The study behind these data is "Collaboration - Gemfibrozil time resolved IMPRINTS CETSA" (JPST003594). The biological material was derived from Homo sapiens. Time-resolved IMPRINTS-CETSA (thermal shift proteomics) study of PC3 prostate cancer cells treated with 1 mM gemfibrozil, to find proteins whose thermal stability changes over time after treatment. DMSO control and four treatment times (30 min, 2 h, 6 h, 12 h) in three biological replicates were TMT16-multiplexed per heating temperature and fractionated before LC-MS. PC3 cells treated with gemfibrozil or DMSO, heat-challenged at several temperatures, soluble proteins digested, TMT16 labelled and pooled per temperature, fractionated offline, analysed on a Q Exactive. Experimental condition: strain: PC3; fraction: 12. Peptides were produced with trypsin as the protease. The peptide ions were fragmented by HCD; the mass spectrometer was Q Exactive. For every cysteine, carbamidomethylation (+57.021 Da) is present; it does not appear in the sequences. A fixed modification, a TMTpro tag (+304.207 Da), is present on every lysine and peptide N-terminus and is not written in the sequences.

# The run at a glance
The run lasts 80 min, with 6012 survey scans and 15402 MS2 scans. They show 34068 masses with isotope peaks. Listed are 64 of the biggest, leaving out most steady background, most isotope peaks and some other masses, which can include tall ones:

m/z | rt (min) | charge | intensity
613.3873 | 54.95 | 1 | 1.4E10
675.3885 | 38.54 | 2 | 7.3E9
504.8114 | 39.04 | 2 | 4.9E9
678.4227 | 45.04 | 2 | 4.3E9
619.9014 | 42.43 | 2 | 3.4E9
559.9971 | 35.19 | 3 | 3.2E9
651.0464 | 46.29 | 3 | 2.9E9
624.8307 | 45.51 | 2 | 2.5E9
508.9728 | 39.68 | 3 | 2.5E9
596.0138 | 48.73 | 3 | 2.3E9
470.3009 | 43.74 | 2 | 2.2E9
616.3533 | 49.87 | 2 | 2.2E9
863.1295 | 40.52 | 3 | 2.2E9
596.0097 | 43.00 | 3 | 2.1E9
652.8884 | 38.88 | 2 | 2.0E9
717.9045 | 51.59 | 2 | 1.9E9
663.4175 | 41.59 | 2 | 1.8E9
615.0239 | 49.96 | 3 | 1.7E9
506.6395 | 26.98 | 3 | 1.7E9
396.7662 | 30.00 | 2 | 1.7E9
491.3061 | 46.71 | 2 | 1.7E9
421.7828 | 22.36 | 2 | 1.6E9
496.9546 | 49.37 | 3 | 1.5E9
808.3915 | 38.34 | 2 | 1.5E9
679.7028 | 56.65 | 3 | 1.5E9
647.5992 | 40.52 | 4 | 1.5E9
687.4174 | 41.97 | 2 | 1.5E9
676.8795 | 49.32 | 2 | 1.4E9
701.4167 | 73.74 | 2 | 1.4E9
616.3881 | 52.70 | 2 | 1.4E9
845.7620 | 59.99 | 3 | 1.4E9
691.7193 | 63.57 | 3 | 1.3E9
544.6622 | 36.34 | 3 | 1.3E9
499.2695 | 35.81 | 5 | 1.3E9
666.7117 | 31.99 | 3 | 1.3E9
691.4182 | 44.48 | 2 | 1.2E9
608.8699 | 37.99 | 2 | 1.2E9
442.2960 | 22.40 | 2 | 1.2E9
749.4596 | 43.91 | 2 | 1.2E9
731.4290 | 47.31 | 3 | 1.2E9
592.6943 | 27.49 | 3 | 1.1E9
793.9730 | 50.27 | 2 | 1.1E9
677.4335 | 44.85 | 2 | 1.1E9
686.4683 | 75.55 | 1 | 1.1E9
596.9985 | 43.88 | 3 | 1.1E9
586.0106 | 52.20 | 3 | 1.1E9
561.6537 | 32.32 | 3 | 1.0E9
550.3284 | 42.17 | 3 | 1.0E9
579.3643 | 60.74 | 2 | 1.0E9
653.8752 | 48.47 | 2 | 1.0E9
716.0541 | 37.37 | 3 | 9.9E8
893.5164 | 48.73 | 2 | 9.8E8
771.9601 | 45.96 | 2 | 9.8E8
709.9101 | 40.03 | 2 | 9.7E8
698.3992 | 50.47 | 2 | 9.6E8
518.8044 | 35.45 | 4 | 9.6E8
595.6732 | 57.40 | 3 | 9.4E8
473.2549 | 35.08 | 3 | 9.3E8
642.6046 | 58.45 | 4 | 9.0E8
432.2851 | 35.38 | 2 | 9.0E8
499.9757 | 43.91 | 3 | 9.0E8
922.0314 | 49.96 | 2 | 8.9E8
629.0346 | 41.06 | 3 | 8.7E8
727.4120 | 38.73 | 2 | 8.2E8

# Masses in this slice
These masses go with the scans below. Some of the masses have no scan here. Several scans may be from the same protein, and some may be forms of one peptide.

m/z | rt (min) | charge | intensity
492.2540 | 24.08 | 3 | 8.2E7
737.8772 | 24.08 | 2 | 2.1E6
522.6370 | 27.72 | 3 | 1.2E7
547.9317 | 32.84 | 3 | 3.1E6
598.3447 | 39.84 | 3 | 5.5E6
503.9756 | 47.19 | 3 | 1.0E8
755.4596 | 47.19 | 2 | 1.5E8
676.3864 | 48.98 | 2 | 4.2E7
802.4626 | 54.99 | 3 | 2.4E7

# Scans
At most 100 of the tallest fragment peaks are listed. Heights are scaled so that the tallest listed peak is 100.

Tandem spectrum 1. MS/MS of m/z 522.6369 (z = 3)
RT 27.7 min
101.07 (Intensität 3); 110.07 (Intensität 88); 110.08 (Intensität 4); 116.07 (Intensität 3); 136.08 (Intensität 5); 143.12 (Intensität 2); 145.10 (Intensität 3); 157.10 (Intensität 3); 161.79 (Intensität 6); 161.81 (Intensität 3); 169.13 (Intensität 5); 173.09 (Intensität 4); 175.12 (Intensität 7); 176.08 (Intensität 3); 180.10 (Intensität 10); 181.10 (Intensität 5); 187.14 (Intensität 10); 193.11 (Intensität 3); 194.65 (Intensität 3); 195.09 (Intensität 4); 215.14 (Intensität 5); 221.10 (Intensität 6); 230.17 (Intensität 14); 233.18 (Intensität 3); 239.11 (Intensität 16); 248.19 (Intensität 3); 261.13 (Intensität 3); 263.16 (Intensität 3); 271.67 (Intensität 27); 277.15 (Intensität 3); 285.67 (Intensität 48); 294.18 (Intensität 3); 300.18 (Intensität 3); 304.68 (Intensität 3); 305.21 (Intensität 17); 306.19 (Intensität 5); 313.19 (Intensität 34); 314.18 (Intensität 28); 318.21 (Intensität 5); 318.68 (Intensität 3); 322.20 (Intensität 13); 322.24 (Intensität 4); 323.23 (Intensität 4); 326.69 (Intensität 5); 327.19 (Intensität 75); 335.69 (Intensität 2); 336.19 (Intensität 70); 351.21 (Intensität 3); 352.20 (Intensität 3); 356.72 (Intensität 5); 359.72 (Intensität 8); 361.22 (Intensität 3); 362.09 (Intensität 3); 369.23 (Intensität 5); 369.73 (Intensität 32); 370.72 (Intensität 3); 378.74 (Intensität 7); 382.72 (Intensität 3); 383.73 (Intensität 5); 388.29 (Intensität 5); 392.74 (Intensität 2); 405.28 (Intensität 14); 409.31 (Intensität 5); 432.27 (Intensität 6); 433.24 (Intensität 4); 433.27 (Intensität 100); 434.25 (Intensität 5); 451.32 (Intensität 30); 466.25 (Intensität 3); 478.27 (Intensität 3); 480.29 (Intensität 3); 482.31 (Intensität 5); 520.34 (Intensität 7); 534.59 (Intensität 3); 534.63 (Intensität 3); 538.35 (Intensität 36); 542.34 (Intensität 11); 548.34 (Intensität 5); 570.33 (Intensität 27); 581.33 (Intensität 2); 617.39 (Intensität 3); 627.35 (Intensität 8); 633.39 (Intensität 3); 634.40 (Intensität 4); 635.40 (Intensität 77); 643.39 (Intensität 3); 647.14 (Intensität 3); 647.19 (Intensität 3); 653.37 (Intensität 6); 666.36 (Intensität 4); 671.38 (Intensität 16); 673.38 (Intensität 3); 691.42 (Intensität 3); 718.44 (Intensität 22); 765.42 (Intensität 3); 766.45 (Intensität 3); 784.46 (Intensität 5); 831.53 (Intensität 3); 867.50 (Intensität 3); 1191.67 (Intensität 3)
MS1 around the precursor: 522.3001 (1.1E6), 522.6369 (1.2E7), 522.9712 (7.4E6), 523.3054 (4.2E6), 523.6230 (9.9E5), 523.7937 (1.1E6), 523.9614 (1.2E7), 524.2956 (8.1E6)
What it could be:
* QHTIM[Oxidation]PSK (confidence 99%)
Ion assignments: immonium Q at 101.07; immonium H at 110.07; TI-CO internal at 187.14; TI internal at 215.14; HT-H2O internal at 221.10; HT internal at 239.11; IM[Oxidation] internal at 261.13; b2-NH3^2 at 277.15; b2^2 at 285.67; intact tag at 305.21; y3^2 at 318.21; b3-H2O^2 at 327.19; b3^2 at 336.19; HTI internal at 352.20; y4-H2O^2 at 382.72; b4-H2O^2 at 383.73; b4^2 at 392.74; a1 at 405.28; b1 at 433.27; y1 at 451.32; b5^2 at 466.25; y2-H2O at 520.34; y2 at 538.35; a2 at 542.34; b2 at 570.33; y3-H2O at 617.39; y3 at 635.40; a3 at 643.39; b3-H2O at 653.37; b3 at 671.38; y4-CH4SO at 718.44; b4-H2O at 766.45; b4 at 784.46; y5-CH4SO at 831.53; b5-CH4SO at 867.50

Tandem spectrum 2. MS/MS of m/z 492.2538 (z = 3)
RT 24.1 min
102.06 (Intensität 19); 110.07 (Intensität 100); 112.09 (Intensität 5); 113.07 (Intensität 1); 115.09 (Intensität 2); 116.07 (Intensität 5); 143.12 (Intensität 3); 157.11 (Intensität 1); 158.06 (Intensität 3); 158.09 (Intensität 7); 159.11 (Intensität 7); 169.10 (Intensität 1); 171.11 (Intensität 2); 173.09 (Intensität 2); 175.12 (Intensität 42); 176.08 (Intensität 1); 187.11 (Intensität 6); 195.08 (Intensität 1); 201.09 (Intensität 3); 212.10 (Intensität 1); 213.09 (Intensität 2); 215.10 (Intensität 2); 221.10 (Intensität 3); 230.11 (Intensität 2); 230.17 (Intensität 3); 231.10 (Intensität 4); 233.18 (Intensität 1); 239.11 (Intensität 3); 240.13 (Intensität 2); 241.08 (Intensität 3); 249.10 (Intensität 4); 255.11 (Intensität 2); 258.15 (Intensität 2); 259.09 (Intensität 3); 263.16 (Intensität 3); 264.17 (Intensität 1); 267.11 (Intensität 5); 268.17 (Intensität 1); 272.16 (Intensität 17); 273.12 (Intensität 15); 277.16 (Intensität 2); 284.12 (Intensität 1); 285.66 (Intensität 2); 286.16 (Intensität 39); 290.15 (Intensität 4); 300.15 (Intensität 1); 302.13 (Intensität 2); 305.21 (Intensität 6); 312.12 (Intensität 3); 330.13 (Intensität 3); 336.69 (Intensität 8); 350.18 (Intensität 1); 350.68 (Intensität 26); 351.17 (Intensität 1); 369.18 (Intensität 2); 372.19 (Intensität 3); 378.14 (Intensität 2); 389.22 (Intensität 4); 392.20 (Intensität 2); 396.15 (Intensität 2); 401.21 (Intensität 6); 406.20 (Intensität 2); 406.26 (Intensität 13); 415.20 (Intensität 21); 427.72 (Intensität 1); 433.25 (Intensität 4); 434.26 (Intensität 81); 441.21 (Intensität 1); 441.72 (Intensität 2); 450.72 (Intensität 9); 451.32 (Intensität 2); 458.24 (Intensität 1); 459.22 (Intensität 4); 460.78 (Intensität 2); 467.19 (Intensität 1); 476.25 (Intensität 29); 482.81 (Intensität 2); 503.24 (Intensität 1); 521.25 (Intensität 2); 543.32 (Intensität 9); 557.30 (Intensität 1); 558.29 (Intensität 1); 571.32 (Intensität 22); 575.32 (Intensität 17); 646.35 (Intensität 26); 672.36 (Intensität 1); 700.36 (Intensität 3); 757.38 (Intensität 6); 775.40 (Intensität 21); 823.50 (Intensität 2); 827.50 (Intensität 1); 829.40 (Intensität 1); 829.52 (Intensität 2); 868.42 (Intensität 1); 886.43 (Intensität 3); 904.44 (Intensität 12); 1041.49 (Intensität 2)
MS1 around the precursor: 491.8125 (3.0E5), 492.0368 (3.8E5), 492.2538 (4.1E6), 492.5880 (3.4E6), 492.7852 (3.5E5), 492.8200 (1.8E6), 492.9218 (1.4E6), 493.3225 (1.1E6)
What it could be:
* EHEEAVSVDR (confidence 99%)
Ion assignments: immonium E at 102.06; immonium H at 110.07; immonium R-NH3 at 112.09; AV-CO internal at 143.12; y1-H2O at 157.11; y1-NH3 at 158.09; VS-CO internal at 159.11; VS-H2O internal at 169.10; AV internal at 171.11; EA-CO internal at 173.09; y1 at 175.12; VS internal at 187.11; EA internal at 201.09; VD internal at 215.10; y4-NH3^2 at 230.11; EE-CO internal at 231.10; HE-CO internal at 239.11; AVS-H2O internal at 240.13; EE-H2O internal at 241.08; HE-H2O internal at 249.10; AVS internal at 258.15; EE internal at 259.09; HE internal at 267.11; y2-NH3 at 273.12; b2-H2O^2 at 277.16; SVD-H2O internal at 284.12; b2^2 at 286.16; y2 at 290.15; EAV internal at 300.15; SVD internal at 302.13; intact tag at 305.21; EEA-H2O internal at 312.12; EEA internal at 330.13; b3^2 at 350.68; y3-NH3 at 372.19; HEE-H2O internal at 378.14; y3 at 389.22; HEE internal at 396.15; VSVD internal at 401.21; b4-H2O^2 at 406.20; a1 at 406.26; b4^2 at 415.20; b1 at 434.26; b5-H2O^2 at 441.72; b5^2 at 450.72; y4-H2O at 458.24; y4-NH3 at 459.22; HEEA internal at 467.19; y4 at 476.25; y9^2 at 521.25; a2 at 543.32; y5-H2O at 557.30; y5-NH3 at 558.29; b2 at 571.32; y5 at 575.32; y6 at 646.35; a3 at 672.36; b3 at 700.36; y7-H2O at 757.38; y7 at 775.40; b4 at 829.40; y8-H2O at 886.43; y8 at 904.44; y9 at 1041.49

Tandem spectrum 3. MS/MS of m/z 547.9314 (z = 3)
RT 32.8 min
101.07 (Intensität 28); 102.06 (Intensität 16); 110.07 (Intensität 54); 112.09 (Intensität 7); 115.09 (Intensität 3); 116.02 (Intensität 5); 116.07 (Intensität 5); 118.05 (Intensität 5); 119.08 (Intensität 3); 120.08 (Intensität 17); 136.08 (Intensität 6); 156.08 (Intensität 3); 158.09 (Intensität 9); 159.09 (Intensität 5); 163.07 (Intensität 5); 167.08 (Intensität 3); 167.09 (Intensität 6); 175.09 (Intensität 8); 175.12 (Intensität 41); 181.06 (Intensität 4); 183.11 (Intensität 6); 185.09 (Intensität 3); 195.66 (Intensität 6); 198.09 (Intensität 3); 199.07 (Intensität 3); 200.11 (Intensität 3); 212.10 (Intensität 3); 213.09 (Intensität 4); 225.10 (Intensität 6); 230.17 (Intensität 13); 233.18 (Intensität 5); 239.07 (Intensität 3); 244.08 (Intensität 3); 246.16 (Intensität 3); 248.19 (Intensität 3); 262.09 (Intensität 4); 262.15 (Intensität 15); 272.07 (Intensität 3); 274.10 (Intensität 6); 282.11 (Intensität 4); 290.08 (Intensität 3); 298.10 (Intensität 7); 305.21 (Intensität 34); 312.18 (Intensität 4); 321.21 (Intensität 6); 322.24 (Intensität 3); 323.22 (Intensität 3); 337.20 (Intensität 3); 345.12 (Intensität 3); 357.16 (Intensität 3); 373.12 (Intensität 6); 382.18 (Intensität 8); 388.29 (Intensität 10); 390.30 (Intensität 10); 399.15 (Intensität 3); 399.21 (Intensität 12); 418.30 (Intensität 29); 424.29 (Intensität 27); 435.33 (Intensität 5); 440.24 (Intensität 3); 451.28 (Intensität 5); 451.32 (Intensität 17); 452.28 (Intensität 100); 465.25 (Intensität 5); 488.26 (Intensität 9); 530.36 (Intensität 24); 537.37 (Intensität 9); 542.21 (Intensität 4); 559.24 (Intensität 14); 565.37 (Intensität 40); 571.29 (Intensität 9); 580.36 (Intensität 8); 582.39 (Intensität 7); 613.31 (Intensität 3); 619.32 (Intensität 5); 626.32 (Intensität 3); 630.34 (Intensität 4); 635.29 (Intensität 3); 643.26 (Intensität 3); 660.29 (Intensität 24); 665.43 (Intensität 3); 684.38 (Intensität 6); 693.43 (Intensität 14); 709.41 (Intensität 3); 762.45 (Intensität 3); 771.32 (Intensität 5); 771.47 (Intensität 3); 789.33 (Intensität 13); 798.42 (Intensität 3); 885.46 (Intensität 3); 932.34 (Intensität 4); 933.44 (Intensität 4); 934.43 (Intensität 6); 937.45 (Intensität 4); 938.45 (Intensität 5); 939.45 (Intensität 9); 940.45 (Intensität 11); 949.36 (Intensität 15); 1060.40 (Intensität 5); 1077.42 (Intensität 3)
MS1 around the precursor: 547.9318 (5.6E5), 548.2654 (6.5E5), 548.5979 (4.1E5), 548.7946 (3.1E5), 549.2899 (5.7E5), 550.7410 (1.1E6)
What it could be:
* FLQCETCHSR (confidence 99%)
Ion assignments: immonium Q at 101.07; immonium E at 102.06; immonium H at 110.07; immonium R-NH3 at 112.09; immonium F at 120.08; y1-NH3 at 158.09; y1 at 175.12; y3^2 at 200.11; HS internal at 225.10; TC-H2O internal at 244.08; TC internal at 262.09; y2 at 262.15; CE-H2O internal at 272.07; CE internal at 290.08; CH internal at 298.10; intact tag at 305.21; y3-NH3 at 382.18; TCH internal at 399.15; y3 at 399.21; a1 at 424.29; b1 at 452.28; a2 at 537.37; y4-NH3 at 542.21; y4 at 559.24; b2 at 565.37; y5-NH3 at 643.26; y5 at 660.29; a3 at 665.43; b3 at 693.43; y6-H2O at 771.32; y6 at 789.33; y7-NH3 at 932.34; y7 at 949.36; y8-NH3 at 1060.40; y8 at 1077.42

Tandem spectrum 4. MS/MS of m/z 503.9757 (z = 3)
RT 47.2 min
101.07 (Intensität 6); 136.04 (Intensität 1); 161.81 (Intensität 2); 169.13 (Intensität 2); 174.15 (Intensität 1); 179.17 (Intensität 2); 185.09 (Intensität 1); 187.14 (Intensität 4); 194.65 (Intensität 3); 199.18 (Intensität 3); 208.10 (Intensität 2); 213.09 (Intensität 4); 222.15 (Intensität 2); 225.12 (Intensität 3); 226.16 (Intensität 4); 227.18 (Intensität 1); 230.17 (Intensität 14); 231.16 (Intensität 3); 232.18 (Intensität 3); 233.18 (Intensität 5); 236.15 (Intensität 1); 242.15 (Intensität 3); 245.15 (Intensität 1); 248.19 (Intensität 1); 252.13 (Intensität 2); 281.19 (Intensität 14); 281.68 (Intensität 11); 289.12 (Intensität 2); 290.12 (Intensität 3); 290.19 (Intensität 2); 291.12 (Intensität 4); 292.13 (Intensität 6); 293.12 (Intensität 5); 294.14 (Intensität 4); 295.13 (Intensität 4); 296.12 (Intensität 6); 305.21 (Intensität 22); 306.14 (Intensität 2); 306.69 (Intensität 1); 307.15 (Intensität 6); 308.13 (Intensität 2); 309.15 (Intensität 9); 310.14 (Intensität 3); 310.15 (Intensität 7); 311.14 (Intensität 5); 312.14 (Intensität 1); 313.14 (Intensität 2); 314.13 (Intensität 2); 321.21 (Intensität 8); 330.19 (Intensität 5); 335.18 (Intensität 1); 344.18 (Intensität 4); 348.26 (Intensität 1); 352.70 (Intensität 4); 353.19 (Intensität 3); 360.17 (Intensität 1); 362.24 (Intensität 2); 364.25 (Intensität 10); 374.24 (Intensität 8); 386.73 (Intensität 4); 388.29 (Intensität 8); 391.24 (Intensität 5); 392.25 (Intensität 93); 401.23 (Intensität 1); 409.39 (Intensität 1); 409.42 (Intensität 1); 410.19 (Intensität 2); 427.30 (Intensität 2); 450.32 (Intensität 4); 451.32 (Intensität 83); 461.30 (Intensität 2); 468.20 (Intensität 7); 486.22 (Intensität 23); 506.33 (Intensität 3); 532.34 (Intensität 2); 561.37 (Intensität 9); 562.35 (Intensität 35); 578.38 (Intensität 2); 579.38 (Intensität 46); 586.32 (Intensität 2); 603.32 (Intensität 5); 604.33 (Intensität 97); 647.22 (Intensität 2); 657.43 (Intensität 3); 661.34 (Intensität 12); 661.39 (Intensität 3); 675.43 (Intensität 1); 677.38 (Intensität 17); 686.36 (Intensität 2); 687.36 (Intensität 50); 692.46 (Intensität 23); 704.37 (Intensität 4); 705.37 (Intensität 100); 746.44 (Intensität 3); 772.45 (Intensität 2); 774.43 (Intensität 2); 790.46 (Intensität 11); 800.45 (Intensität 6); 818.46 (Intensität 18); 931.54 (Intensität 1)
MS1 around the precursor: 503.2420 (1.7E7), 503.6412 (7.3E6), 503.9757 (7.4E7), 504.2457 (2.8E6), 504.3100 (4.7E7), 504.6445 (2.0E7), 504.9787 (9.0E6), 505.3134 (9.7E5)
What it could be:
* SPDTILQK (confidence 99%)
Ion assignments: immonium Q at 101.07; PD-CO internal at 185.09; IL-CO internal at 199.18; PD internal at 213.09; y1^2 at 226.16; IL internal at 227.18; LQ internal at 242.15; y2-NH3^2 at 281.68; y2^2 at 290.19; PDT-H2O internal at 296.12; intact tag at 305.21; PDT internal at 314.13; a1 at 364.25; b1 at 392.25; y1 at 451.32; a2 at 461.30; y2-H2O at 561.37; y2-NH3 at 562.35; y2 at 579.38; b3-H2O at 586.32; b3 at 604.33; y3-NH3 at 675.43; a4 at 677.38; b4-H2O at 687.36; y3 at 692.46; b4 at 705.37; a5 at 790.46; b5-H2O at 800.45; b5 at 818.46; b6 at 931.54

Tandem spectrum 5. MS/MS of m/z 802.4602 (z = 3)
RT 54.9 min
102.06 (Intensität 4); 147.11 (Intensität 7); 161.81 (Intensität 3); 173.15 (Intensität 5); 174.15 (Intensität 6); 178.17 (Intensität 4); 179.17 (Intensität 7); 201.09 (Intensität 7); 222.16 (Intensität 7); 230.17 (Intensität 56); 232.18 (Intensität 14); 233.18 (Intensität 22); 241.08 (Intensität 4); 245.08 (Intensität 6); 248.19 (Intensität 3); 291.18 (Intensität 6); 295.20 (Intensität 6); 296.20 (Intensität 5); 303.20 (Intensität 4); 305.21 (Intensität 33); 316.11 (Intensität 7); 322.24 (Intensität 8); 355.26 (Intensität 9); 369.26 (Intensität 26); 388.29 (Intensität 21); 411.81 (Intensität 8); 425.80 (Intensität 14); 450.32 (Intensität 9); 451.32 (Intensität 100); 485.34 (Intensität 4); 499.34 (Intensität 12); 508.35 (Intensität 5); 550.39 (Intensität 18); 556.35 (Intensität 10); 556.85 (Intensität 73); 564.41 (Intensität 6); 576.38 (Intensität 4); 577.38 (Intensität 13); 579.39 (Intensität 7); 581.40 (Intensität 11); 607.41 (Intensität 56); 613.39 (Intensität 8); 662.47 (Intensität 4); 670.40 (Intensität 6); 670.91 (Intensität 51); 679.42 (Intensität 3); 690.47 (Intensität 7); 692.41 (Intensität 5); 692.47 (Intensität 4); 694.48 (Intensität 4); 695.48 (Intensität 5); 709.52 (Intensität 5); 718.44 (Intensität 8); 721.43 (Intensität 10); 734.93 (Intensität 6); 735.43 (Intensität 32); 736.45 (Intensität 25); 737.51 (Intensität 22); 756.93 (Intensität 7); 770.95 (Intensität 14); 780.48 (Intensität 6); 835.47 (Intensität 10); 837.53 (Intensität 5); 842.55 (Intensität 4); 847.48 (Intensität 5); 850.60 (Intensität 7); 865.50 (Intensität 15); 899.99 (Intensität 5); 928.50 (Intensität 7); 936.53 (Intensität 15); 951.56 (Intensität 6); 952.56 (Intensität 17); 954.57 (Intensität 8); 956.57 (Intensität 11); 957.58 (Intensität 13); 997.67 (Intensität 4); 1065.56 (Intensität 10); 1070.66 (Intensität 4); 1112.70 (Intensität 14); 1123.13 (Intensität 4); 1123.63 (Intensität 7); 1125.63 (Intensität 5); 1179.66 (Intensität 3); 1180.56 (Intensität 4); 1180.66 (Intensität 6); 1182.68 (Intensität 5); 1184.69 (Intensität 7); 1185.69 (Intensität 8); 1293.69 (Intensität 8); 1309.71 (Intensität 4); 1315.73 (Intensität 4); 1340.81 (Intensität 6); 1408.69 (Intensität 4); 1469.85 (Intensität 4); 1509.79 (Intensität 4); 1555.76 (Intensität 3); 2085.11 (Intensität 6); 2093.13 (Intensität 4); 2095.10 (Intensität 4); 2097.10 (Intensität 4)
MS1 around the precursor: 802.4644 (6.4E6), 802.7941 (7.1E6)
What it could be:
* KIFDIDEAEEGVK (confidence 99%)
Ion assignments: immonium E at 102.06; EA internal at 201.09; DE internal at 245.08; intact tag at 305.21; DEA internal at 316.11; b1^2 at 369.26; b2^2 at 425.80; y1 at 451.32; b3^2 at 499.34; y2 at 550.39; b4^2 at 556.85; y3 at 607.41; b5^2 at 613.39; b6^2 at 670.91; a1 at 709.52; y4-H2O at 718.44; b7^2 at 735.43; y4 at 736.45; b1 at 737.51; b8^2 at 770.95; b9^2 at 835.47; y5-H2O at 847.48; b2 at 850.60; y5 at 865.50; b10^2 at 899.99; b11^2 at 928.50; y6 at 936.53; b3 at 997.67; b4 at 1112.70; y9 at 1293.69; b6 at 1340.81; b7 at 1469.85

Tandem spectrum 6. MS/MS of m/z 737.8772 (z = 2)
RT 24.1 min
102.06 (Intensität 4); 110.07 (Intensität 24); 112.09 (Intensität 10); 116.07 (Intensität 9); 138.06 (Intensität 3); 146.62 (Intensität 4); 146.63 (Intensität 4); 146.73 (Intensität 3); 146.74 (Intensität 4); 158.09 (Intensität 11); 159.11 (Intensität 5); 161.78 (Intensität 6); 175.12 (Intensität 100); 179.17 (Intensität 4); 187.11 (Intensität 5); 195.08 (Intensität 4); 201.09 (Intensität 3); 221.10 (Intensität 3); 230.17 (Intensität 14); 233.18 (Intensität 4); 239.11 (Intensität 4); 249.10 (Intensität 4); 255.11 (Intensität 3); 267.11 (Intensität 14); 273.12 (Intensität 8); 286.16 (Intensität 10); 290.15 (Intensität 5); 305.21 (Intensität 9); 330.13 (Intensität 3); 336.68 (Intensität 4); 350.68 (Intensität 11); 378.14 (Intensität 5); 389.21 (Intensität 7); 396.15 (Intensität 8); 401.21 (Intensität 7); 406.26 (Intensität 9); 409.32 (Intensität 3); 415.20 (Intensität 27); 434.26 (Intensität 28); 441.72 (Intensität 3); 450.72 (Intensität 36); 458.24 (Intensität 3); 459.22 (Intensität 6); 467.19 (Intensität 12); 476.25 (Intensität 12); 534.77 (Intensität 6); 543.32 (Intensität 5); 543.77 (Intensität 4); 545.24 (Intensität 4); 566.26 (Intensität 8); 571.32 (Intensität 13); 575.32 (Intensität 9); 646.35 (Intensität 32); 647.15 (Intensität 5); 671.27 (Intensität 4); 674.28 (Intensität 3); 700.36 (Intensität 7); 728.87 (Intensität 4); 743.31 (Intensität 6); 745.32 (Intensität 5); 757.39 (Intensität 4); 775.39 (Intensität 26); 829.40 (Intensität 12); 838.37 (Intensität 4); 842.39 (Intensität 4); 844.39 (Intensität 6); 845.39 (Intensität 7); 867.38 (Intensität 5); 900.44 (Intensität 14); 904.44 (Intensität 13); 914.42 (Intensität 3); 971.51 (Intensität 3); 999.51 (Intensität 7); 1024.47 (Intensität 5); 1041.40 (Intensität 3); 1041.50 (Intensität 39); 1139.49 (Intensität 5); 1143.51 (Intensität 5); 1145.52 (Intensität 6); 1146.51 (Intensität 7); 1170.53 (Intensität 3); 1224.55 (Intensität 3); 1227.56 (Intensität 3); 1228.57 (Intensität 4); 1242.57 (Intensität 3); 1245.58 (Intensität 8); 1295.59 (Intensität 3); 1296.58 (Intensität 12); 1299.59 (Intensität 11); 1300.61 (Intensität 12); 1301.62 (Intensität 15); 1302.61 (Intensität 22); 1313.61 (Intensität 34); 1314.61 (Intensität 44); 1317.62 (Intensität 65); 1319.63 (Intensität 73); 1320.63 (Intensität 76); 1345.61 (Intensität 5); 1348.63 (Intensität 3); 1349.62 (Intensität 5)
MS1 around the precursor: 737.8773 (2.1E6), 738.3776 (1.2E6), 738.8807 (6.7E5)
The same neutral mass as scan 2, in a different charge state and at about the same time. Recurring here: scan 2's y2, y3, y4, y5, y6, y7, y8 and y9.
What it could be:
* EHEEAVSVDR (confidence 99%)
Ion assignments: immonium E at 102.06; immonium H at 110.07; immonium R-NH3 at 112.09; y1-NH3 at 158.09; y1 at 175.12; y2-NH3 at 273.12; y2 at 290.15; intact tag at 305.21; EEA internal at 330.13; HEE-H2O internal at 378.14; y3 at 389.21; HEE internal at 396.15; a1 at 406.26; b1 at 434.26; b5-H2O^2 at 441.72; b5^2 at 450.72; y4-H2O at 458.24; y4-NH3 at 459.22; HEEA internal at 467.19; y4 at 476.25; b7-H2O^2 at 534.77; a2 at 543.32; b7^2 at 543.77; b2 at 571.32; y5 at 575.32; y6 at 646.35; b3 at 700.36; precursor-H2O^2 at 728.87; y7-H2O at 757.39; y7 at 775.39; b4 at 829.40; b5 at 900.44; y8 at 904.44; a6 at 971.51; b6 at 999.51; y9-NH3 at 1024.47; y9 at 1041.50

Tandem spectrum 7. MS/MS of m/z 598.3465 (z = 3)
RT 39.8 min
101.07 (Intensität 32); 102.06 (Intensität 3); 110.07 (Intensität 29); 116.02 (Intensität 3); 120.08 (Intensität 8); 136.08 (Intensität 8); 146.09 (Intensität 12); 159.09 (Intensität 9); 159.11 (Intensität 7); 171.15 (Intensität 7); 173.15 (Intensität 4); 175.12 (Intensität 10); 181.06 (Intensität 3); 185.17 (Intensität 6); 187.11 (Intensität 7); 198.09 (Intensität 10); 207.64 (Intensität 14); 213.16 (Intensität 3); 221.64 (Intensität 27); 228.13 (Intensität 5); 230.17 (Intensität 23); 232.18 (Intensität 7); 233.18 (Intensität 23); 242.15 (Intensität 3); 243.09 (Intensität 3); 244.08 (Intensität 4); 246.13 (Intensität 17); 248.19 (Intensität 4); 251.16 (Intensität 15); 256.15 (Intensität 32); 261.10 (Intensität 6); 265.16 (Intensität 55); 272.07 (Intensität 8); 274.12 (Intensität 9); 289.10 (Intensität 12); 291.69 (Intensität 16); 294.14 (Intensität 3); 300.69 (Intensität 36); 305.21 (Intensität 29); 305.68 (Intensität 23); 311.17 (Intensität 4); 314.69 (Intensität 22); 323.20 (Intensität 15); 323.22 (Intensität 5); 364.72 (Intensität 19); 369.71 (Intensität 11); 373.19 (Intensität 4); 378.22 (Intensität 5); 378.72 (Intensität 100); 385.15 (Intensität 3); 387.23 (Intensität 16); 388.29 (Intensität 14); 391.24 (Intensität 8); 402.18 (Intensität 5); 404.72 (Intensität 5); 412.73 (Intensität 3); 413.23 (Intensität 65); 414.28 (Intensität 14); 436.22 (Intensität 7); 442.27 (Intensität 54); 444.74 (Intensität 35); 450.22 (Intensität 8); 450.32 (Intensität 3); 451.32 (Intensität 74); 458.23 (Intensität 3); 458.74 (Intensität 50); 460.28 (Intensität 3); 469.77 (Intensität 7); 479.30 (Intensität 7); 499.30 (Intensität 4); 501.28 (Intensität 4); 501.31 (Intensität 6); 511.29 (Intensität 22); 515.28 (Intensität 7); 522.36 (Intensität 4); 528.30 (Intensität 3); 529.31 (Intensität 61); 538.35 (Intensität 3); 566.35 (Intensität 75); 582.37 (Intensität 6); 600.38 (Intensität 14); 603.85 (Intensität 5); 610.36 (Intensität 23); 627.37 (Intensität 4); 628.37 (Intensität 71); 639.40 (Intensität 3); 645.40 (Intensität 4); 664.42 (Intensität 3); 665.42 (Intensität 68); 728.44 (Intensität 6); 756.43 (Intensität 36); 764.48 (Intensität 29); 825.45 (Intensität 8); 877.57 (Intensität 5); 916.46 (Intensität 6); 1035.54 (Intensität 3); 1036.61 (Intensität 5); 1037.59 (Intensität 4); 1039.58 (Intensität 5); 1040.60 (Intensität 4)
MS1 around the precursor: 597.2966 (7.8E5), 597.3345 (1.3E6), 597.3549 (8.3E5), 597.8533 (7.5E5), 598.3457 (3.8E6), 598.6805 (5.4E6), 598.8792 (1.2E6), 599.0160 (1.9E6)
What it could be:
* HSVQCLVVDK (confidence 99%)
Ion assignments: immonium Q at 101.07; immonium H at 110.07; SV-CO internal at 159.11; LV-CO internal at 185.17; SV internal at 187.11; LV internal at 213.16; b1^2 at 221.64; VQ internal at 228.13; CL-CO internal at 246.13; b2-H2O^2 at 256.15; QC-CO internal at 261.10; b2^2 at 265.16; CL internal at 274.12; QC internal at 289.10; intact tag at 305.21; b3-H2O^2 at 305.68; b3^2 at 314.69; b4-H2O^2 at 369.71; CLV internal at 373.19; b4^2 at 378.72; QCL internal at 402.18; a1 at 414.28; b1 at 442.27; b5-NH3^2 at 450.22; y1 at 451.32; b5^2 at 458.74; a2 at 501.31; b2-H2O at 511.29; b6^2 at 515.28; b2 at 529.31; y2 at 566.35; a3 at 600.38; b3-H2O at 610.36; b3 at 628.37; y3 at 665.42; a4 at 728.44; b4 at 756.43; y4 at 764.48; y5 at 877.57; b5 at 916.46; y6 at 1037.59

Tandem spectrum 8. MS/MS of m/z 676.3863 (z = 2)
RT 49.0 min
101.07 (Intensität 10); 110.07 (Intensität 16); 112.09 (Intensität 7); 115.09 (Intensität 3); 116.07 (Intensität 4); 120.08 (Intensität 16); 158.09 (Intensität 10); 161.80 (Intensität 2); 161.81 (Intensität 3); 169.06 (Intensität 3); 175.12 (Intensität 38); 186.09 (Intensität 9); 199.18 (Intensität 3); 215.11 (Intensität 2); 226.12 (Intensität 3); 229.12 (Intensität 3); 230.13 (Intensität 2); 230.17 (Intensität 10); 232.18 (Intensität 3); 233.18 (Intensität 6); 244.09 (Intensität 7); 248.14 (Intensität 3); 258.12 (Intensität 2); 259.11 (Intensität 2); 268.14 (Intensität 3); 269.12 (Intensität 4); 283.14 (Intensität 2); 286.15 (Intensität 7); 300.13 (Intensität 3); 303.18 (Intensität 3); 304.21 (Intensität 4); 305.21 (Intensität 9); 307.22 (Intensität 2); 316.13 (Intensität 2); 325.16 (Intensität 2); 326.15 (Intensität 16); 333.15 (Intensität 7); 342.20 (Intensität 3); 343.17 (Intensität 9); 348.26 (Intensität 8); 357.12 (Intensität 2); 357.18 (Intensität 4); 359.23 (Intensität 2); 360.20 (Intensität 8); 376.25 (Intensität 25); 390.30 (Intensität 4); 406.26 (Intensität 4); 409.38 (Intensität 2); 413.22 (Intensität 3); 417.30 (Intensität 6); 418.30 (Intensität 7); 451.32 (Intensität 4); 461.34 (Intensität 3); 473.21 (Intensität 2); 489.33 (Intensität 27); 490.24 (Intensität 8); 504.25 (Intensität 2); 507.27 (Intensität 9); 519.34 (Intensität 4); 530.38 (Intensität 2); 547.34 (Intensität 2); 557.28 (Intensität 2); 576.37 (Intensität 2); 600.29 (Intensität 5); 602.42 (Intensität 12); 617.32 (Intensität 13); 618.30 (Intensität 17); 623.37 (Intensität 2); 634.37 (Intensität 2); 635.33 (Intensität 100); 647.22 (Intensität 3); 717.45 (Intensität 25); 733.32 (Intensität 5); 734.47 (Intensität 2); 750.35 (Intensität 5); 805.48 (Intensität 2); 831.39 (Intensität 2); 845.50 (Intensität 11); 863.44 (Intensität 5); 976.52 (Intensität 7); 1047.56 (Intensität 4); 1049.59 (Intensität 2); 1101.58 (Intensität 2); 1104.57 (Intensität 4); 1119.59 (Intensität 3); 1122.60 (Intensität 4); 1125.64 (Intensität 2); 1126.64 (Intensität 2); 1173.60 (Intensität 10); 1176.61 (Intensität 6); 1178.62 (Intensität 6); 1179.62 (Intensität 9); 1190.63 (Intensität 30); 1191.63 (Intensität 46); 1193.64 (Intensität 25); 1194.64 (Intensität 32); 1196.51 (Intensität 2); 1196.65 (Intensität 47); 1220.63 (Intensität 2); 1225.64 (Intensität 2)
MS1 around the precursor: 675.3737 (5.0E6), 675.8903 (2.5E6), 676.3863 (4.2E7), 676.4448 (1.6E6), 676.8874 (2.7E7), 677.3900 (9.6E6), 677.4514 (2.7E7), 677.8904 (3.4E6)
What it could be:
* AIIDQFGQR (confidence 99%)
Ion assignments: immonium Q at 101.07; immonium R-NH3 at 112.09; immonium F at 120.08; y1-NH3 at 158.09; y1 at 175.12; GQ internal at 186.09; ID internal at 229.12; DQ internal at 244.09; y2-NH3 at 286.15; y2 at 303.18; intact tag at 305.21; QFG internal at 333.15; IID internal at 342.20; y3-NH3 at 343.17; a1 at 348.26; IDQ internal at 357.18; y3 at 360.20; b1 at 376.25; a2 at 461.34; b2 at 489.33; y4-NH3 at 490.24; IDQF internal at 504.25; y4 at 507.27; b3 at 602.42; y5-NH3 at 618.30; y5 at 635.33; b4 at 717.45; y6-NH3 at 733.32; y6 at 750.35; b5 at 845.50; y7 at 863.44; y8 at 976.52; b7 at 1049.59

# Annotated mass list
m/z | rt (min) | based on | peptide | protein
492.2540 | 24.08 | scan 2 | EHEEAVSVDR | MTAP
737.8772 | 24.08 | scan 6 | EHEEAVSVDR | MTAP
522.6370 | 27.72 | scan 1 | QHTIM[Oxidation]PSK | MTAP
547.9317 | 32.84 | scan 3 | FLQCETCHSR | EIF2S2
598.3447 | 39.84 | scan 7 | HSVQCLVVDK | CHM
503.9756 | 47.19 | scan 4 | SPDTILQK | EIF2S2
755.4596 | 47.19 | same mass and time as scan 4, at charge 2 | SPDTILQK | EIF2S2
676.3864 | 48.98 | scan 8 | AIIDQFGQR | CHM
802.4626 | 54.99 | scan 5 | KIFDIDEAEEGVK | EIF2S2

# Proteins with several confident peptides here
- Scans 1, 2 and 6: 2 peptides of S-methyl-5'-thioadenosine phosphorylase (MTAP, Q13126). These scans cover residues 64-71 and 226-235 of its 283 residues.
- Scans 3, 4 and 5: 3 peptides of Eukaryotic translation initiation factor 2 subunit 2 (EIF2S2, P20042). These scans cover residues 87-99, 286-293 and 299-308 of its 333 residues.
- Scans 7 and 8: 2 peptides of Rab proteins geranylgeranyltransferase component A 1 (CHM, P24386). These scans cover residues 402-411 and 418-426 of its 653 residues.